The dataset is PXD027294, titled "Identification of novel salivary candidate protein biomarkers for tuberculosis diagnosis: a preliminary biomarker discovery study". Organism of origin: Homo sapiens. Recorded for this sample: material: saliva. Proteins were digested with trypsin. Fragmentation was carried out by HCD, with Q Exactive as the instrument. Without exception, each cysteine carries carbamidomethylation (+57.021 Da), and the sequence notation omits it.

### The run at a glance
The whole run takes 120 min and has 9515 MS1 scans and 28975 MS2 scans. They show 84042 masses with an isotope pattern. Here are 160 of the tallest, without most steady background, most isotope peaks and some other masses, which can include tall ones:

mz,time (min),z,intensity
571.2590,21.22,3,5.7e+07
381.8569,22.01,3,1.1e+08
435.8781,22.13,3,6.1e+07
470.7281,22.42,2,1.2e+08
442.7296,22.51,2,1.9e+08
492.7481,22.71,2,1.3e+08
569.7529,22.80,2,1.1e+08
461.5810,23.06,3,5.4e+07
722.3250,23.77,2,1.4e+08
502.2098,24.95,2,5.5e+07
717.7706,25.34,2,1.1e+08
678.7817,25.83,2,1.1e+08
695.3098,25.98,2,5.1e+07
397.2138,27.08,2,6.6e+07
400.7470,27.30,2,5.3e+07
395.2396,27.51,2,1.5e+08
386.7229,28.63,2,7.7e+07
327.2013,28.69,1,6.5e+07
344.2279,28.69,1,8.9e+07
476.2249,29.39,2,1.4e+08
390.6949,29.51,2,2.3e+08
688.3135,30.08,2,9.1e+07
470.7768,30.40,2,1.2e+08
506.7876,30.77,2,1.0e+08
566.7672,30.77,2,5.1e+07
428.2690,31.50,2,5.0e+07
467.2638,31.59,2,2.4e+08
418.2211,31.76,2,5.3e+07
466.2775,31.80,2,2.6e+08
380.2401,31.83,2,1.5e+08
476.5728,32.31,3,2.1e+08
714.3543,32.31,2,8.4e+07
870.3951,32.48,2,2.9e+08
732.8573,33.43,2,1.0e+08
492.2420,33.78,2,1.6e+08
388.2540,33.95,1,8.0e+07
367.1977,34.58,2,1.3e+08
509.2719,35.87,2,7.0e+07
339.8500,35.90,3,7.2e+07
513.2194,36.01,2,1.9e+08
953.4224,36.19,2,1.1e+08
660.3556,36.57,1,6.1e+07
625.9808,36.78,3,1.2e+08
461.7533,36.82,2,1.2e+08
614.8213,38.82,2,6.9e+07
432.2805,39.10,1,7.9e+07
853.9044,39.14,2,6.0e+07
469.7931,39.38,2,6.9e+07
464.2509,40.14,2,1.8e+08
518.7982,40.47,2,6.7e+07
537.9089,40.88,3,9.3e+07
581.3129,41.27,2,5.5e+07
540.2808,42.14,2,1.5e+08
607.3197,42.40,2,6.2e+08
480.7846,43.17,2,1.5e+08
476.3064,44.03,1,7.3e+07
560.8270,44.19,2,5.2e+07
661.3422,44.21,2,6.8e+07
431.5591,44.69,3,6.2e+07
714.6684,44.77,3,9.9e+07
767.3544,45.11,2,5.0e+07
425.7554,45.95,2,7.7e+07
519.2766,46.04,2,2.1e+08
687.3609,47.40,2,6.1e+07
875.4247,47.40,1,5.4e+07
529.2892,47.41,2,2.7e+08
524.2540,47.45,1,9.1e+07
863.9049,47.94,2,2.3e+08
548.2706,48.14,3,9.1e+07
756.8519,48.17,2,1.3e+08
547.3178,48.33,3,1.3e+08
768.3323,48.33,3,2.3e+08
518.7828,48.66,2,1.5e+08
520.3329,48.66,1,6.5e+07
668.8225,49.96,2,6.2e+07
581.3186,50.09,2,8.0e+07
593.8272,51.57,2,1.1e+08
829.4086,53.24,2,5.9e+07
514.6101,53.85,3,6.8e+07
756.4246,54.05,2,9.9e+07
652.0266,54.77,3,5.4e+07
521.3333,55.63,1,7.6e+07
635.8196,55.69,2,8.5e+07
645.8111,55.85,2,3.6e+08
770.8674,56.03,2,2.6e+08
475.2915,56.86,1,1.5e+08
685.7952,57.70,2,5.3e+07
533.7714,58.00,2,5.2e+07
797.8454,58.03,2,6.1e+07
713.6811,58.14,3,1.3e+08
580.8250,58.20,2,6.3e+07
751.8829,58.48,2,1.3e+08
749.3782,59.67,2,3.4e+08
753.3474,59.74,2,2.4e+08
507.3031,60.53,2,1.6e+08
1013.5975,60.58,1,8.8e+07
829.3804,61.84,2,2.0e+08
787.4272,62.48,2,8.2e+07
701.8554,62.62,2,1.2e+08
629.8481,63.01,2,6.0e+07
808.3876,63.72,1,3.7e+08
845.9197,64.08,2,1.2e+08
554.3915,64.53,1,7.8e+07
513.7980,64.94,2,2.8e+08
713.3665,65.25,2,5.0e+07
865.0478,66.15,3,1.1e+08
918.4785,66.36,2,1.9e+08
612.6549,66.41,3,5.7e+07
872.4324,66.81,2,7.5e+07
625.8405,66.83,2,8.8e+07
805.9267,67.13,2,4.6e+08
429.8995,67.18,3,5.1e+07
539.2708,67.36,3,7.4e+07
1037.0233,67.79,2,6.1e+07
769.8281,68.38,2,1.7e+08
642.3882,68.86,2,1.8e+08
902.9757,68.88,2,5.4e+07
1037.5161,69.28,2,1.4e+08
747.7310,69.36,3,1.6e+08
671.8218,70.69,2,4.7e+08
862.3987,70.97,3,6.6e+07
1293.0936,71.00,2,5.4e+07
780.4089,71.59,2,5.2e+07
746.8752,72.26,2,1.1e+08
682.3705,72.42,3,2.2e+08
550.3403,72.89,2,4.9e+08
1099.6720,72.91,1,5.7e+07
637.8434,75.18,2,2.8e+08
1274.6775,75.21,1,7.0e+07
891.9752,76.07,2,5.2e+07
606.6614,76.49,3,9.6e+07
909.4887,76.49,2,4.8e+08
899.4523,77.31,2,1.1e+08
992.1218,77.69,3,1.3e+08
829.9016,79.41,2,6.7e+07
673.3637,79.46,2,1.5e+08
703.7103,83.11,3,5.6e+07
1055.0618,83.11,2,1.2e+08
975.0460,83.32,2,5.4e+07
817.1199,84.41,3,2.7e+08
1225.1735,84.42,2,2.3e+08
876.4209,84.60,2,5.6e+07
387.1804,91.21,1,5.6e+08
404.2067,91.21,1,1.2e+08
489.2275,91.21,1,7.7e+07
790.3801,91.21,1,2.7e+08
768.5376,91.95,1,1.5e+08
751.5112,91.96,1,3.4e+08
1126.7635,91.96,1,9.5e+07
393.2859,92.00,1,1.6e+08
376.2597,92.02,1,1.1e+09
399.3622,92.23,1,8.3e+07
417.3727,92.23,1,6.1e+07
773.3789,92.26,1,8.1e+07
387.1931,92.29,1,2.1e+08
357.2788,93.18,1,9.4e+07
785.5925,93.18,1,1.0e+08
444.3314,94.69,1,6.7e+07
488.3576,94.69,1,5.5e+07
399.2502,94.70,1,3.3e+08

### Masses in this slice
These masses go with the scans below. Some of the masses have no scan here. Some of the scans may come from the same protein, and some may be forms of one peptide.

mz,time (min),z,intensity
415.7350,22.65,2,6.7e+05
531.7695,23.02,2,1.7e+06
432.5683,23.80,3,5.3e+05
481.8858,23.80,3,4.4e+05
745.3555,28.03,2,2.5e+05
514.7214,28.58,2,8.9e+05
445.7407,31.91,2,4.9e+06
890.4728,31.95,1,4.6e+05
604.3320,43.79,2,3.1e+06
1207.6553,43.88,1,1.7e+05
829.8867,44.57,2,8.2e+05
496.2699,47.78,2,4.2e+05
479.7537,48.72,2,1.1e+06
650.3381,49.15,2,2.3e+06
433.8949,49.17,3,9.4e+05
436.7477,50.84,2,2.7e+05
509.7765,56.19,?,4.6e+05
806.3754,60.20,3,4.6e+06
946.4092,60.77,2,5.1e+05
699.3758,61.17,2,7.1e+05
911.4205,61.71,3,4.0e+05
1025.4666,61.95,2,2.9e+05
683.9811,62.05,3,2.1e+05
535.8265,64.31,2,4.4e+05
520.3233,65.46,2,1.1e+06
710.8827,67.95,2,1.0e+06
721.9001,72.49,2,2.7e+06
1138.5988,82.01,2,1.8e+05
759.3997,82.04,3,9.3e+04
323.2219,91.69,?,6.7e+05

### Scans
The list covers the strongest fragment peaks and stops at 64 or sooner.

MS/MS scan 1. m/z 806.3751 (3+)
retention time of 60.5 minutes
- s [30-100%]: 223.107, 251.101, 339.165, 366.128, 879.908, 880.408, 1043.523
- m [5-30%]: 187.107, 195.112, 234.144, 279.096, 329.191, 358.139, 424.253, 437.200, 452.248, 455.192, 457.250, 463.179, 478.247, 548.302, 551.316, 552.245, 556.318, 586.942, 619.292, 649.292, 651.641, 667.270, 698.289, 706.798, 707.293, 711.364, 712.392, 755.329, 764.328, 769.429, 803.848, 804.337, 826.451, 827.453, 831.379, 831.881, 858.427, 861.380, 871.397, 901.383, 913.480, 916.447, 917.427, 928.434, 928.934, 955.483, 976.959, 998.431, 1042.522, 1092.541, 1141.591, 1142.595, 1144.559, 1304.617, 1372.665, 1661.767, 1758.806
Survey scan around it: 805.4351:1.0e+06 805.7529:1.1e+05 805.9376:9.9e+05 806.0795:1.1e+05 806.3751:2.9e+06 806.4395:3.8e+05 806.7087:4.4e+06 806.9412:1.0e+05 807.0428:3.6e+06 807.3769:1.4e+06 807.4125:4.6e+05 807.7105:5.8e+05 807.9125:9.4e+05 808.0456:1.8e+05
Assigned peaks:
234.144 → y2
548.302 → y5
711.364 → y6
858.427 → y7
955.483 → y8
478.247 → y8++
1092.541 → y9
1304.617 → y11
1661.767 → y14
831.379 → y14++
1758.806 → y15
879.908 → y15++
928.434 → y16++
976.959 → y17++
251.101 → b2
366.128 → b3
871.397 → y15-NH3++
223.107 → a2
358.139 → PME internal
455.192 → PPME internal
552.245 → PPPME internal
667.270 → PPMEPD internal
831.881 → y14++ 13C
880.408 → y15++ 13C
928.934 → y16++ 13C
Assignment: SYDVPPPPMEPDHPFYSNISK
Match confidence: 99%

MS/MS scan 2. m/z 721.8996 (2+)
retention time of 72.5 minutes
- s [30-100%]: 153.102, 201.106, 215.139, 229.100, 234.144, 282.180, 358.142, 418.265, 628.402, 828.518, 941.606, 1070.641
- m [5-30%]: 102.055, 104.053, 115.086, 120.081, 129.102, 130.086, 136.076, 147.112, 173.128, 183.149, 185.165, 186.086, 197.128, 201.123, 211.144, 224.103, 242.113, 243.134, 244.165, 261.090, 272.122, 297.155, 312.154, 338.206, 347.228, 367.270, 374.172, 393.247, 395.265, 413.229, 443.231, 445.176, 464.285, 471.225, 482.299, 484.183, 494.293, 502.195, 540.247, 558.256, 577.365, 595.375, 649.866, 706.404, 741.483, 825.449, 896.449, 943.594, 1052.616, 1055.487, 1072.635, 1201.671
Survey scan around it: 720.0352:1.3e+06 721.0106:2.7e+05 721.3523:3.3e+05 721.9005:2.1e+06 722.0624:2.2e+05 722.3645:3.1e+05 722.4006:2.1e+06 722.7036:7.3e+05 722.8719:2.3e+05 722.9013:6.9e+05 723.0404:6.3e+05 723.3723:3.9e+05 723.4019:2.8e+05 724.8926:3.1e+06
Assigned peaks:
147.112 → y1
234.144 → y2
347.228 → y3
418.265 → y4
628.402 → y6
741.483 → y7
828.518 → y8
941.606 → y9
1070.641 → y10
1201.671 → y11
649.866 → y12++
242.113 → b3
502.195 → b5
129.102 → y1-H2O
130.086 → y1-NH3
224.103 → b3-H2O
484.183 → b5-H2O
282.180 → PIA internal
358.142 → PME internal
374.172 → MEI internal
395.265 → LPIA internal
445.176 → SPME internal
471.225 → PMEI internal
482.299 → PIALS internal
558.256 → PMEIS internal
102.055 → imm E
104.053 → imm M
Assignment: GSPMEISLPIALSK
Match confidence: 99%

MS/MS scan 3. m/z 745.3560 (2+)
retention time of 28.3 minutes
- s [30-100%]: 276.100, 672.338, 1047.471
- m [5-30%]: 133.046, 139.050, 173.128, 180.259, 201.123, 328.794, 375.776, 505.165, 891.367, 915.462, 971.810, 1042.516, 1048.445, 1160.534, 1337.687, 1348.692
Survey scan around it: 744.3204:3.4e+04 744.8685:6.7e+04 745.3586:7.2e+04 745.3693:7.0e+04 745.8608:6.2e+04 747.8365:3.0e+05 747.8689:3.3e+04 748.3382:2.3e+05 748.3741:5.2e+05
Assigned peaks:
672.338 → y6
1042.516 → y9
201.123 → b2
173.128 → a2
Assignment: SISCQEIPGQQSR
Match confidence: 70%

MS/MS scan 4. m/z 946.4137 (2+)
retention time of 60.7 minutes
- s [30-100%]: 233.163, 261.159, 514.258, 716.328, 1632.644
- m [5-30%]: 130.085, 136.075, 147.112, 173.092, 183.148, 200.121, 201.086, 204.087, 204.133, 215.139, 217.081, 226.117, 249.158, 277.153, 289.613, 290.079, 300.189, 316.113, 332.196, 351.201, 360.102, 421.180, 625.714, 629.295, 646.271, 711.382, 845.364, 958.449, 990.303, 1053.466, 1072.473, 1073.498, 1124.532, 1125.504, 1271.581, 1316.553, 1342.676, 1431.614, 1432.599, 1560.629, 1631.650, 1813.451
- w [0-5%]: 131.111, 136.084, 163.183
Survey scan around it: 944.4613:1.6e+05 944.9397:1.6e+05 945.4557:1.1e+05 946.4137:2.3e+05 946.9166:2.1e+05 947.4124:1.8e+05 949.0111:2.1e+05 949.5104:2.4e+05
Assigned peaks:
147.112 → y1
204.133 → y2
351.201 → y3
514.258 → y4
629.295 → y5
716.328 → y6
845.364 → y7
958.449 → y8
1316.553 → y11
1431.614 → y12
1560.629 → y13
1631.650 → y14
261.159 → b2
332.196 → b3
130.085 → y1-NH3
233.163 → a2
173.092 → AE-CO internal
201.086 → AE internal
217.081 → ES internal
316.113 → AED internal
360.102 → EDD internal
136.075 → imm Y
1632.644 → y14 13C
Assignment: FIAEDDENLESDYFGK
Match confidence: 99%

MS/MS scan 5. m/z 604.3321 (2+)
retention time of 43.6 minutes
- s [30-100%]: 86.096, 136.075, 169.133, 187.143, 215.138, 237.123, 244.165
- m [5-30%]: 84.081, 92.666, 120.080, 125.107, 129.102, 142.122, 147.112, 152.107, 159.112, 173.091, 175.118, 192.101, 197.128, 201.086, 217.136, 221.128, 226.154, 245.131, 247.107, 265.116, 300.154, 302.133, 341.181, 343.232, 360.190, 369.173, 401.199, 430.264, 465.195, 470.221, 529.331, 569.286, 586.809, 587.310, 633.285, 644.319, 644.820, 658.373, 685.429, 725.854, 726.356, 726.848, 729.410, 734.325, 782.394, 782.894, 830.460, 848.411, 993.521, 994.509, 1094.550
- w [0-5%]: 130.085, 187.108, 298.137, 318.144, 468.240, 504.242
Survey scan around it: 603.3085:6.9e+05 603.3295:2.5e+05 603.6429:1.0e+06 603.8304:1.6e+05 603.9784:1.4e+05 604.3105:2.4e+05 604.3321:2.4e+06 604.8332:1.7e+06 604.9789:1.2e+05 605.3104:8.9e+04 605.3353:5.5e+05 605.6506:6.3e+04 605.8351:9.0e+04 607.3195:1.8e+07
Assigned peaks:
147.112 → y1
244.165 → y2
343.232 → y3
430.264 → y4
529.331 → y5
658.373 → y6
729.410 → y7
830.460 → y8
993.521 → y9
215.138 → b2
129.102 → y1-H2O
130.085 → y1-NH3
226.154 → y2-H2O
197.128 → b2-H2O
360.190 → b3-H2O
187.143 → a2
159.112 → VS-CO internal
173.091 → TA internal
187.108 → VS internal
201.086 → AE internal
237.123 → TY-CO internal
247.107 → TY-H2O internal
265.116 → TY internal
300.154 → AEV internal
302.133 → TAE internal
401.199 → TAEV internal
465.195 → YTAE internal
84.081 → imm K-NH3
86.096 → imm L/I
136.075 → imm Y
Assignment: LTYTAEVSVPK
Match confidence: 99%

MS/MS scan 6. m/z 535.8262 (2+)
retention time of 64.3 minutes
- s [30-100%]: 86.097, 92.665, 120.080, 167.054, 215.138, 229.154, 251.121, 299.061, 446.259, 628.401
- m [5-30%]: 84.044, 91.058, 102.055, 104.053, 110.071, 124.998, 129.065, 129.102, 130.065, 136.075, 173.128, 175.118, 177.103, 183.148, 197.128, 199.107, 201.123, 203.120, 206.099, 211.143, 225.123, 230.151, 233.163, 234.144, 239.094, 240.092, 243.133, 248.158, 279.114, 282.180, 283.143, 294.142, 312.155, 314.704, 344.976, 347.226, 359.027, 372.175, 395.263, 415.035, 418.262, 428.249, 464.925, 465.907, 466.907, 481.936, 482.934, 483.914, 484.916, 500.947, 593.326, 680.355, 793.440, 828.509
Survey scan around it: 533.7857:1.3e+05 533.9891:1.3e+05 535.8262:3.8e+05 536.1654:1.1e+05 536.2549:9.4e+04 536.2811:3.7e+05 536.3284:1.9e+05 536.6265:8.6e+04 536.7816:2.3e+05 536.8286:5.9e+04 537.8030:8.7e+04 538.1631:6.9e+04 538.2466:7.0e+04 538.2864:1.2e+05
Relative to scan 2, this peptide measures about 372.15 Da lighter. The peaks in common include scan 2's y2, y3, y4, y6 and y8.
Assigned peaks:
234.144 → y2
347.226 → y3
418.262 → y4
628.401 → y6
314.704 → y6++
828.509 → y8
243.133 → b2
129.102 → y1-H2O
225.123 → b2-H2O
312.155 → b3-H2O
102.055 → a1
215.138 → a2
282.180 → PIA internal
395.263 → LPIA internal
84.044 → imm E-H2O
86.097 → imm L/I
Assignment: EISLPIALSK
Match confidence: 80%

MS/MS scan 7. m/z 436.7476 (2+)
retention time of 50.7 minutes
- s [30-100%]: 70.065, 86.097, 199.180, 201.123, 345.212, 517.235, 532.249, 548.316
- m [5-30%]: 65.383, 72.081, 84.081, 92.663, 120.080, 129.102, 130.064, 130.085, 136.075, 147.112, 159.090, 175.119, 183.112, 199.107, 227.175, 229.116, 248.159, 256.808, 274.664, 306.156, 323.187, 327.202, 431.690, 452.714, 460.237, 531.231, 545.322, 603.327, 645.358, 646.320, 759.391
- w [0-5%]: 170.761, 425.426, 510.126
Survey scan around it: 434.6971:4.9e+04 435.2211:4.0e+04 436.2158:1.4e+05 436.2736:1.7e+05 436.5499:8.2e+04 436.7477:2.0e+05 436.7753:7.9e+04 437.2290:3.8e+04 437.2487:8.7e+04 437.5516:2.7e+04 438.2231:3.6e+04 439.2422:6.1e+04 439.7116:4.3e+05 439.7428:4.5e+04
Assigned peaks:
147.112 → y1
248.159 → y2
345.212 → y3
460.237 → y4
646.320 → y5
759.391 → y6
227.175 → b2
129.102 → y1-H2O
130.085 → y1-NH3
327.202 → y3-H2O
199.180 → a2
70.065 → imm P
84.081 → imm K-NH3
86.097 → imm L/I
159.090 → imm W
Assignment: LLWDPTK
Match confidence: 99%

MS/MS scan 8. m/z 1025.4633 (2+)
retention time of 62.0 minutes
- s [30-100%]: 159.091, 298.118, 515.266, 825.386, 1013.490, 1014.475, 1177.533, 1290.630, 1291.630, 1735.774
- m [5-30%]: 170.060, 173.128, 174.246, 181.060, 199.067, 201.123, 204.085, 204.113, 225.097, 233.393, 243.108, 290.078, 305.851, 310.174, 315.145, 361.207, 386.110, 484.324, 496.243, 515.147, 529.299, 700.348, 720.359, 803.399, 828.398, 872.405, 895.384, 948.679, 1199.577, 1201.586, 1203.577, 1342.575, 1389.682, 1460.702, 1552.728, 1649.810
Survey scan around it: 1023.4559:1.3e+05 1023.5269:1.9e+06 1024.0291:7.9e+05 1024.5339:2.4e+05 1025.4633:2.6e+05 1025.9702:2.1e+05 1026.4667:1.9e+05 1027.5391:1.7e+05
Assigned peaks:
515.266 → y4
700.348 → y6
828.398 → y7
1014.475 → y9
1177.533 → y10
1290.630 → y11
1389.682 → y12
1460.702 → y13
1735.774 → y15
315.145 → b2
298.118 → b2-NH3
159.091 → imm W
1291.630 → y11 13C
Assignment: WQCDAVLYGEQGQPWGR
Match confidence: 99%

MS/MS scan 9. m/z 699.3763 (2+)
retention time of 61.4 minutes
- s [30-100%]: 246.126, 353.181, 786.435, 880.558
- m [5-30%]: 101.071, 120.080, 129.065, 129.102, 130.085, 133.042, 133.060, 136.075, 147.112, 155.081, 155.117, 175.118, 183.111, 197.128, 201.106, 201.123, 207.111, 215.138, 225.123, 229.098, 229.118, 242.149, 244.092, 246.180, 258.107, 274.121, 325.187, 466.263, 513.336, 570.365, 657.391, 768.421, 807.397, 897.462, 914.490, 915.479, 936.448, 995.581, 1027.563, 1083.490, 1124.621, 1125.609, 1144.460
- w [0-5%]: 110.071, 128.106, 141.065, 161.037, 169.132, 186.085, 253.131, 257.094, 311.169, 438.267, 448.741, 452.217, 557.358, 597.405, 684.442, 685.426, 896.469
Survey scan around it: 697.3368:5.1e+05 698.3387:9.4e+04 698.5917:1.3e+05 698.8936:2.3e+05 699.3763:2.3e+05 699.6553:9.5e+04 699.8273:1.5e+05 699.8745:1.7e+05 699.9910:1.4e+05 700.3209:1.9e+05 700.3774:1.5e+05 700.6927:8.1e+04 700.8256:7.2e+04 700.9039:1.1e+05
Assigned peaks:
175.118 → y1
597.405 → y5
684.442 → y6
880.558 → y8
995.581 → y9
1124.621 → y10
274.121 → b2
133.042 → a1
246.126 → a2
Assignment: CIEDPVSPIVLR
Match confidence: 99%

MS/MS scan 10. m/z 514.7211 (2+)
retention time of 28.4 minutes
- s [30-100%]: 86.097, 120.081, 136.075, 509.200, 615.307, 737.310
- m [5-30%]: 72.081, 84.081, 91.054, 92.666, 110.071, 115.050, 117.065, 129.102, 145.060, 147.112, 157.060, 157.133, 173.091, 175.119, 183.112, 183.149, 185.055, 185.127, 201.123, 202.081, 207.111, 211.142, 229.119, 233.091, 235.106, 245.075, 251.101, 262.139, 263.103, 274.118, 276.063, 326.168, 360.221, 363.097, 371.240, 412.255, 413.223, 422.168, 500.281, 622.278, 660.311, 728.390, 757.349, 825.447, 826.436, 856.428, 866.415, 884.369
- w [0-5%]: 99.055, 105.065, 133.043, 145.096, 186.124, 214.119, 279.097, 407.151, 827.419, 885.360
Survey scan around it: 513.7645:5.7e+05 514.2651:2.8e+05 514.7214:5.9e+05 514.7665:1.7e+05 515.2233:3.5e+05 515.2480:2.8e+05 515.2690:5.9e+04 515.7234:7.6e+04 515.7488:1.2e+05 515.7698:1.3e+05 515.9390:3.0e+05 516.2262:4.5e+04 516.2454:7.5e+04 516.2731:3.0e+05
Assigned peaks:
147.112 → y1
262.139 → y2
422.168 → y3
509.200 → y4
622.278 → y5
737.310 → y6
884.369 → y7
145.060 → b2
407.151 → b4
129.102 → y1-H2O
274.118 → b3-H2O
117.065 → a2
363.097 → SCD internal
84.081 → imm K-NH3
86.097 → imm L/I
120.081 → imm F
133.043 → imm C(cam)
Assignment: GSFDISCDK
Match confidence: 99%

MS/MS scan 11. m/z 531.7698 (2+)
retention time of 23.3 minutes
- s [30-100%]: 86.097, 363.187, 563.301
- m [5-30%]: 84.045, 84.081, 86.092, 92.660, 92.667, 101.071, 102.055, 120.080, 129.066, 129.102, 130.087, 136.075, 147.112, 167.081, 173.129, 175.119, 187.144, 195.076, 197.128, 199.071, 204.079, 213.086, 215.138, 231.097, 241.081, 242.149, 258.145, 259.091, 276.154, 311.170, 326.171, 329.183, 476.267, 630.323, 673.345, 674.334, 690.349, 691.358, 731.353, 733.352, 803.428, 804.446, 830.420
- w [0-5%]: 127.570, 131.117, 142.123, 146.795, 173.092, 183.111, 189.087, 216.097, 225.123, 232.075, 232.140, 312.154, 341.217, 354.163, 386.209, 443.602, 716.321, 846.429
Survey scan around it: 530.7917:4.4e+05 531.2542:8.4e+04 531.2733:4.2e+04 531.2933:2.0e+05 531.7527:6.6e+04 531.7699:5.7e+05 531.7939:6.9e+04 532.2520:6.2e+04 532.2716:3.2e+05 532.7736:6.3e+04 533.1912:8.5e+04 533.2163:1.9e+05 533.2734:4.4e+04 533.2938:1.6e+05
Assigned peaks:
147.112 → y1
276.154 → y2
363.187 → y3
476.267 → y4
563.301 → y5
691.358 → y6
804.446 → y7
259.091 → b2
129.102 → y1-H2O
130.087 → y1-NH3
258.145 → y2-H2O
673.345 → y6-H2O
674.334 → y6-NH3
241.081 → b2-H2O
354.163 → b3-H2O
102.055 → a1
231.097 → a2
216.097 → QS internal
242.149 → IQ internal
311.170 → IQS-H2O internal
329.183 → IQS internal
84.045 → imm E-H2O
84.081 → imm K-NH3
86.097 → imm L/I
101.071 → imm Q
Assignment: EEIQSISEK
Match confidence: 99%

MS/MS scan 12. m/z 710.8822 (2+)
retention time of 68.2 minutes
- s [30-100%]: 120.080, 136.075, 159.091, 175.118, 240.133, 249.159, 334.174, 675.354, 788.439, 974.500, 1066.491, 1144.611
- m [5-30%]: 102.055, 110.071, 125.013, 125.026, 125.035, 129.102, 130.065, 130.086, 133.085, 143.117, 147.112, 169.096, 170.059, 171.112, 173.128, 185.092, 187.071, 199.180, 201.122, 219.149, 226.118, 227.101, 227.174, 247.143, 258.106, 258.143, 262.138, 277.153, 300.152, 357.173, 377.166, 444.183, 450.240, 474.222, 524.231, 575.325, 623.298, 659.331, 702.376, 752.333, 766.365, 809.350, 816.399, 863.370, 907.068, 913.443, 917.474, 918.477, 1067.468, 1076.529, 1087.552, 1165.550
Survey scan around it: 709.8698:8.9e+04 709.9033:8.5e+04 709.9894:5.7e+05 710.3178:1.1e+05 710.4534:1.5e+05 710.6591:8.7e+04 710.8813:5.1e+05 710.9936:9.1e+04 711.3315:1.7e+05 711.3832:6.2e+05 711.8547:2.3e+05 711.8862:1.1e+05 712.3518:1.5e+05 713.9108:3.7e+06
Assigned peaks:
175.118 → y1
450.240 → y4
675.354 → y6
788.439 → y7
917.474 → y8
974.500 → y9
1144.611 → y11
277.153 → b2
334.174 → b3
249.159 → a2
143.117 → GL-CO internal
171.112 → GL internal
187.071 → GE internal
226.118 → PQ internal
300.152 → LGE internal
357.173 → GLGE internal
102.055 → imm E
120.080 → imm F
136.075 → imm Y
918.477 → y8 13C
Assignment: LYGLGELPQGFAR
Match confidence: 99%

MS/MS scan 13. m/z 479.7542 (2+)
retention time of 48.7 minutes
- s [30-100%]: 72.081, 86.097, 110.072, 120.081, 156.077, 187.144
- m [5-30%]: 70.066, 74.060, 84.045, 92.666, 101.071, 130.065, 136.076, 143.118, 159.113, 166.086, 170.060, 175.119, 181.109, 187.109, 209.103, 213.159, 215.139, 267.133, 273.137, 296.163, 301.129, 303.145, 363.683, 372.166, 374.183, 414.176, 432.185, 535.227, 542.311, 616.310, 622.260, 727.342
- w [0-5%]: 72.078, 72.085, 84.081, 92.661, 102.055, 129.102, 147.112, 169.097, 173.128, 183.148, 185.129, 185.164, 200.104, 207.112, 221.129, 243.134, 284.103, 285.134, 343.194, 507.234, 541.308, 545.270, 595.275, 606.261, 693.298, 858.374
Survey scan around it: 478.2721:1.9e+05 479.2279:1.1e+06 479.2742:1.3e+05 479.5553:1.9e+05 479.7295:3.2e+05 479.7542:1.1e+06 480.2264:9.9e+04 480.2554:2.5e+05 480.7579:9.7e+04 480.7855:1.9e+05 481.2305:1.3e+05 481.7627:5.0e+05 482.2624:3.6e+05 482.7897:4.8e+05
Assigned peaks:
156.077 → y1
303.145 → y2
432.185 → y3
545.270 → y4
273.137 → y4++
616.310 → y5
215.139 → b2
343.194 → b3
285.134 → y2-H2O
414.176 → y3-H2O
727.342 → y6-NH3
363.683 → y6-H2O++
74.060 → a1
187.144 → a2
185.129 → AL internal
200.104 → QA internal
243.134 → LE internal
84.045 → imm E-H2O
86.097 → imm L/I
101.071 → imm Q
102.055 → imm E
110.072 → imm H
120.081 → imm F
Assignment: TLQALEFH
Match confidence: 99%

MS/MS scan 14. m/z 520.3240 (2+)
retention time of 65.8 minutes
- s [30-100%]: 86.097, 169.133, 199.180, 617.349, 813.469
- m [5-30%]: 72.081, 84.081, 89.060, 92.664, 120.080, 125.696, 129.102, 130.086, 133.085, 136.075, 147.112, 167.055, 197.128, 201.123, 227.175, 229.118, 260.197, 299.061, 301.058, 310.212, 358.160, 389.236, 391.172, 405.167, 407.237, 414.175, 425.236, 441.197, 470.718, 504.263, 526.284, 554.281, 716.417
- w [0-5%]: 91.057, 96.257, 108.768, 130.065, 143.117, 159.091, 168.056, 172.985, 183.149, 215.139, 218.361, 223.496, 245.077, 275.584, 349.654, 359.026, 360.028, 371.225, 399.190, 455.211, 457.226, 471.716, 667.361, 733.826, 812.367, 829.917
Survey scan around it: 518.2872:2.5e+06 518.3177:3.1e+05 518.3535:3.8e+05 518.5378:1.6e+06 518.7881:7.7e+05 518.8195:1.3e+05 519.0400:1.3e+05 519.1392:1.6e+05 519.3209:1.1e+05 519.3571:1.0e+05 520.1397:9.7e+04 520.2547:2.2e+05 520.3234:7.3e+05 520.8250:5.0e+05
Assigned peaks:
147.112 → y1
260.197 → y2
389.236 → y3
504.263 → y4
617.349 → y5
716.417 → y6
813.469 → y7
407.237 → y7++
227.175 → b2
129.102 → y1-H2O
130.086 → y1-NH3
371.225 → y3-H2O
199.180 → a2
169.133 → PV-CO internal
197.128 → PV internal
201.123 → LD-CO internal
229.118 → LD internal
245.077 → DE internal
310.212 → IPV internal
358.160 → LDE internal
425.236 → PVLD internal
457.226 → VLDE internal
554.281 → PVLDE internal
667.361 → PVLDEI internal
72.081 → imm V
84.081 → imm K-NH3
86.097 → imm L/I
Assignment: IIPVLDEIK
Match confidence: 99%

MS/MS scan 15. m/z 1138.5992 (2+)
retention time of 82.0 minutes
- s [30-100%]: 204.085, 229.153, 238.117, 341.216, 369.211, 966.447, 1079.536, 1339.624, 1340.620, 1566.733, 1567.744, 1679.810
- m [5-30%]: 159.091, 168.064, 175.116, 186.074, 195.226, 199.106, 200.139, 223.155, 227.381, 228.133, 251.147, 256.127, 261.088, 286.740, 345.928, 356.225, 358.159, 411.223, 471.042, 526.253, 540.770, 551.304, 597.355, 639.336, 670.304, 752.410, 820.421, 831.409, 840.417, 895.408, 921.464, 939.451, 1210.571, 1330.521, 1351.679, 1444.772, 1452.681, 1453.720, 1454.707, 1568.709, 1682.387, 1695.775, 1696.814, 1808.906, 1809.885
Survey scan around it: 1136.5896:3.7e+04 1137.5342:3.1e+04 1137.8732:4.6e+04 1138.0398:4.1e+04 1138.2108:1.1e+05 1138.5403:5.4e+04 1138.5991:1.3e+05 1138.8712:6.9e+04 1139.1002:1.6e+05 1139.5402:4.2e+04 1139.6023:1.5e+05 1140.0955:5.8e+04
Assigned peaks:
229.153 → y2
597.355 → y6
251.147 → b2
895.408 → b8
966.447 → b9
1079.536 → b10
1210.571 → b11
1339.624 → b12
670.304 → b12++
1452.681 → b13
1566.733 → b14
1679.810 → b15
840.417 → b15++
939.451 → b17++
831.409 → b15-H2O++
223.155 → a2
238.117 → PTG-H2O internal
256.127 → PTG internal
341.216 → LNL internal
369.211 → LPTG internal
1340.620 → b12 13C
1567.744 → b14 13C
Assignment: HLEGLSEEAIMELNLPTGIPI
Match confidence: 99%

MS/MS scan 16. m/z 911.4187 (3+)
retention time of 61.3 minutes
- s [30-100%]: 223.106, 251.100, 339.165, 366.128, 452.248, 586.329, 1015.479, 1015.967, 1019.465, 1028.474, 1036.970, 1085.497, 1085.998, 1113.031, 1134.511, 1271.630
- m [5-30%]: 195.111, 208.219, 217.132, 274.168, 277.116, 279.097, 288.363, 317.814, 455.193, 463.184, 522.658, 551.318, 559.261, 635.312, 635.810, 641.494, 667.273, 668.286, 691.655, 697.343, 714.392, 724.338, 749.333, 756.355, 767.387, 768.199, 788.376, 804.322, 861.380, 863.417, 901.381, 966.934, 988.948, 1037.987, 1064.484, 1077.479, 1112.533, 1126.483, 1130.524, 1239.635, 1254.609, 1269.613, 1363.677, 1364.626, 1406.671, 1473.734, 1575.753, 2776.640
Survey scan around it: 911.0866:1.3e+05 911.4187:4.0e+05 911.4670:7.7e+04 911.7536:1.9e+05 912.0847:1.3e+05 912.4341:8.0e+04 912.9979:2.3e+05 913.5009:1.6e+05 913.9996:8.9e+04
Assigned peaks:
1363.677 → y11
1575.753 → y13
788.376 → y13++
988.948 → y16++
1085.998 → y18++
1134.511 → y19++
251.100 → b2
366.128 → b3
756.355 → b7
714.392 → y6-H2O
1112.533 → y9-NH3
1028.474 → y17-H2O++
1077.479 → y18-NH3++
223.106 → a2
Assignment: SYDVPPPPME[Carboxy]PDHPFYSNISKDR
Match confidence: 30%

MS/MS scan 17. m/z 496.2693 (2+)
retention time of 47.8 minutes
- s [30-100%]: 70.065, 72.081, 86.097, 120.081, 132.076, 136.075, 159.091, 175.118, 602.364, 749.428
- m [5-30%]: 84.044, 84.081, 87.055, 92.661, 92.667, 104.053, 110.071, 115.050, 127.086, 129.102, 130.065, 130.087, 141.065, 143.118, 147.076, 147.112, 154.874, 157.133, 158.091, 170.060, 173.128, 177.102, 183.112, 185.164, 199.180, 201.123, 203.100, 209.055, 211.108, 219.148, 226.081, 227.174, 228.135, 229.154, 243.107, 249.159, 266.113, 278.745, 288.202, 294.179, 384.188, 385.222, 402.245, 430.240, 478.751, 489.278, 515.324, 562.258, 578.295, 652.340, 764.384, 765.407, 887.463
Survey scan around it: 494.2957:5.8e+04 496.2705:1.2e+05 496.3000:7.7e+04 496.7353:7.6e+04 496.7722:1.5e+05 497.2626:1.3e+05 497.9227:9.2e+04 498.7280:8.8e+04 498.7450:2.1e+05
Assigned peaks:
175.118 → y1
288.202 → y2
402.245 → y3
515.324 → y4
602.364 → y5
749.428 → y6
243.107 → b2
158.091 → y1-NH3
385.222 → y3-NH3
430.240 → y7-H2O++
226.081 → b2-NH3
87.055 → a1
84.044 → imm Q-NH3
86.097 → imm L/I
120.081 → imm F
Assignment: NQFSLNLR
Match confidence: 99%

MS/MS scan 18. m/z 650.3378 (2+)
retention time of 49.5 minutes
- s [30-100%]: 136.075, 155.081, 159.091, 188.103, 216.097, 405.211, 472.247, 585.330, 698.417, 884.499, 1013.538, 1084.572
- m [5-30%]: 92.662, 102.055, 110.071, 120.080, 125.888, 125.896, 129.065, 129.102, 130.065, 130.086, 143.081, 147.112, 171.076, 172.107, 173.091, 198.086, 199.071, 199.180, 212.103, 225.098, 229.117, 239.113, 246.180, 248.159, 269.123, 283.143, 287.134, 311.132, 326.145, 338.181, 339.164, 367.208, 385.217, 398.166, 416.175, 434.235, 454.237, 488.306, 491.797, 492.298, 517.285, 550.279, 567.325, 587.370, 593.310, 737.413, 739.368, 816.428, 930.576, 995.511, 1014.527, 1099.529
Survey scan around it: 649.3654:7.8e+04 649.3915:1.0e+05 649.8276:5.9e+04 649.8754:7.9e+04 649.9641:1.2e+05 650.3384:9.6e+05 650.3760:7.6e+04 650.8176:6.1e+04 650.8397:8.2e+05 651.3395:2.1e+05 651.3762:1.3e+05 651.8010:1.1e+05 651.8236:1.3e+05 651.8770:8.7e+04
Assigned peaks:
147.112 → y1
248.159 → y2
385.217 → y3
472.247 → y4
585.330 → y5
698.417 → y6
884.499 → y7
1013.538 → y8
1084.572 → y9
593.310 → y10++
216.097 → b2
287.134 → b3
416.175 → b4
129.102 → y1-H2O
130.086 → y1-NH3
367.208 → y3-H2O
454.237 → y4-H2O
567.325 → y5-H2O
434.235 → y7-NH3++
198.086 → b2-H2O
199.071 → b2-NH3
269.123 → b3-H2O
398.166 → b4-H2O
188.103 → a2
155.081 → TA-H2O internal
173.091 → TA internal
225.098 → SH internal
239.113 → HT internal
326.145 → SHT internal
338.181 → LSH internal
102.055 → imm E
110.071 → imm H
159.091 → imm W
Assignment: NTAEWLLSHTK
Match confidence: 99%

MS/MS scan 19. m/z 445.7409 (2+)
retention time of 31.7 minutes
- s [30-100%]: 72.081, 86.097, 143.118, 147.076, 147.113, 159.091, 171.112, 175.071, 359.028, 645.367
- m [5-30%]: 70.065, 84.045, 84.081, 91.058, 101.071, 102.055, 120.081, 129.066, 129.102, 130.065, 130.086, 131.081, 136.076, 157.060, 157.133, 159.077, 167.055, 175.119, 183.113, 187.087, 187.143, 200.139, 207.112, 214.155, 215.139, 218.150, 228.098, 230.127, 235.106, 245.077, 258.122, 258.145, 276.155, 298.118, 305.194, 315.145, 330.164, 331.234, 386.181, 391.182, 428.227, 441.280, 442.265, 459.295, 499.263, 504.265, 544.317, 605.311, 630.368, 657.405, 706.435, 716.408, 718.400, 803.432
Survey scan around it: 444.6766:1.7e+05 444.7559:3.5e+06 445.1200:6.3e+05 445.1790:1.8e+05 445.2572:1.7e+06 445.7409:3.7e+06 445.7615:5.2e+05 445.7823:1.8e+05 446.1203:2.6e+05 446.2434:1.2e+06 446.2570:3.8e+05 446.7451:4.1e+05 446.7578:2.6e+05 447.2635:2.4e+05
Assigned peaks:
147.113 → y1
218.150 → y2
331.234 → y3
459.295 → y4
645.367 → y5
716.408 → y6
175.071 → b2
129.102 → y1-H2O
130.086 → y1-NH3
200.139 → y2-H2O
441.280 → y4-H2O
442.265 → y4-NH3
157.060 → b2-H2O
228.098 → b3-H2O
147.076 → a2
386.181 → AWQ internal
428.227 → WQL internal
499.263 → AWQL internal
84.045 → imm Q-NH3
84.081 → imm K-NH3
86.097 → imm L/I
101.071 → imm Q
159.091 → imm W
Assignment: SSAWQLAK
Match confidence: 99%
Apparently also in the isolation window: AVLTIDEK/2 at m/z 444.76, with b2 171.112, y2 276.155, y3 391.182, y4 504.265, y5 605.311, y6 718.400

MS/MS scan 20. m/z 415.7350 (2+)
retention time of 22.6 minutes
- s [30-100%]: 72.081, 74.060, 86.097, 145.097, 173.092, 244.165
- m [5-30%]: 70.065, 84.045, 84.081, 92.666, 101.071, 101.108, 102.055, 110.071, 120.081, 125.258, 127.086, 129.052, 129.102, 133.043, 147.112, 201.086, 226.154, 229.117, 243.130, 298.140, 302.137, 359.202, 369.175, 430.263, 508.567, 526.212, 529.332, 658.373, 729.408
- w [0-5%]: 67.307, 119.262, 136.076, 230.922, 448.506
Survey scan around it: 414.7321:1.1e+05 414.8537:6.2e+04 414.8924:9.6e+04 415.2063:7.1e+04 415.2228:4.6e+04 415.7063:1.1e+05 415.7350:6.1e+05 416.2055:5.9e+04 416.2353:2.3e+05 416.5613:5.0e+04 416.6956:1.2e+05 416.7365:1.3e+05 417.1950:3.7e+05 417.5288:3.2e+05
Against scan 5, the neutral mass is about 377.19 Da lighter. Shared peaks include that scan's y1, y2, y4, y5, y6 and y7.
Assigned peaks:
147.112 → y1
244.165 → y2
430.263 → y4
529.332 → y5
658.373 → y6
729.408 → y7
173.092 → b2
302.137 → b3
129.102 → y1-H2O
226.154 → y2-H2O
74.060 → a1
145.097 → a2
201.086 → AE internal
229.117 → EV internal
70.065 → imm P
72.081 → imm V
84.045 → imm E-H2O
84.081 → imm K-NH3
101.108 → imm K
102.055 → imm E
Assignment: TAEVSVPK
Match confidence: 99%

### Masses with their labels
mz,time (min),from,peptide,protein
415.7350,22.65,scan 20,TAEVSVPK,LTA4H
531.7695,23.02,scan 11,EEIQSISEK,ENDOU
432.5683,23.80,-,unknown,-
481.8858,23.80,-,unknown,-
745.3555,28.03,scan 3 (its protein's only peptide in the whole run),SISCQEIPGQQSR (uncertain),"CFP, if the peptide is right (rests on one peptide)"
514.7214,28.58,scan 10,GSFDISCDK,CAMP
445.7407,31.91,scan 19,SSAWQLAK,BPIFA2
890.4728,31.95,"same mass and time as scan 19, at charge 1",SSAWQLAK,BPIFA2
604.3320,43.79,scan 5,LTYTAEVSVPK,LTA4H
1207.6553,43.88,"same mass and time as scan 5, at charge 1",LTYTAEVSVPK,LTA4H
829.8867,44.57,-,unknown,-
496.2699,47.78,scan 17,NQFSLNLR,Immunoglobulin delta heavy chain (P0DOX3)
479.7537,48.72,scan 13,TLQALEFH,LGALS3BP
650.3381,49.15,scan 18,NTAEWLLSHTK,PNP
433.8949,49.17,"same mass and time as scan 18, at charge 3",NTAEWLLSHTK,PNP
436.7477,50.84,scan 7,LLWDPTK,BLVRB
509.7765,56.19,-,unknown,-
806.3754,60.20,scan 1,SYDVPPPPMEPDHPFYSNISK,PGAM1 (or a close relative)
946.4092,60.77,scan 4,FIAEDDENLESDYFGK,IL18
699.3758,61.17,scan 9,CIEDPVSPIVLR,ITGAM
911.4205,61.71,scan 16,SYDVPPPPME[Carboxy]PDHPFYSNISKDR (only a guess),"PGAM1 (or a close relative), if the peptide is right"
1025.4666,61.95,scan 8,WQCDAVLYGEQGQPWGR,ITGAM
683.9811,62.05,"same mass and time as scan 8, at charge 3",WQCDAVLYGEQGQPWGR,ITGAM
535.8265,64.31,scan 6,EISLPIALSK (uncertain),"LTA4H, if the peptide is right"
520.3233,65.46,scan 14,IIPVLDEIK,PROM1
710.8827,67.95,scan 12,LYGLGELPQGFAR,GDI2 (or a close relative)
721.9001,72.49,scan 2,GSPMEISLPIALSK,LTA4H
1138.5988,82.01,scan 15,HLEGLSEEAIMELNLPTGIPI,PGAM1
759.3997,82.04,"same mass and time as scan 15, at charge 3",HLEGLSEEAIMELNLPTGIPI,PGAM1
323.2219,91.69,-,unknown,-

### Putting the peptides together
- Scans 1 and 15: 2 peptides of Phosphoglycerate mutase 1 (PGAM1, P18669). These scans cover residues 118-138 and 196-216 of its 254 residues. 1 of the peptides could also come from a close relative. Scan 16 may belong here too.
- Scans 2, 5 and 20: 3 peptides of Leukotriene A-4 hydrolase (LTA4H, P09960). These scans cover residues 84-97 and 155-165 of its 611 residues. Scan 6 may belong here too.
- Scans 8 and 9: 2 peptides of Integrin alpha-M (ITGAM, P11215). These scans cover residues 503-519 and 721-732 of its 1152 residues.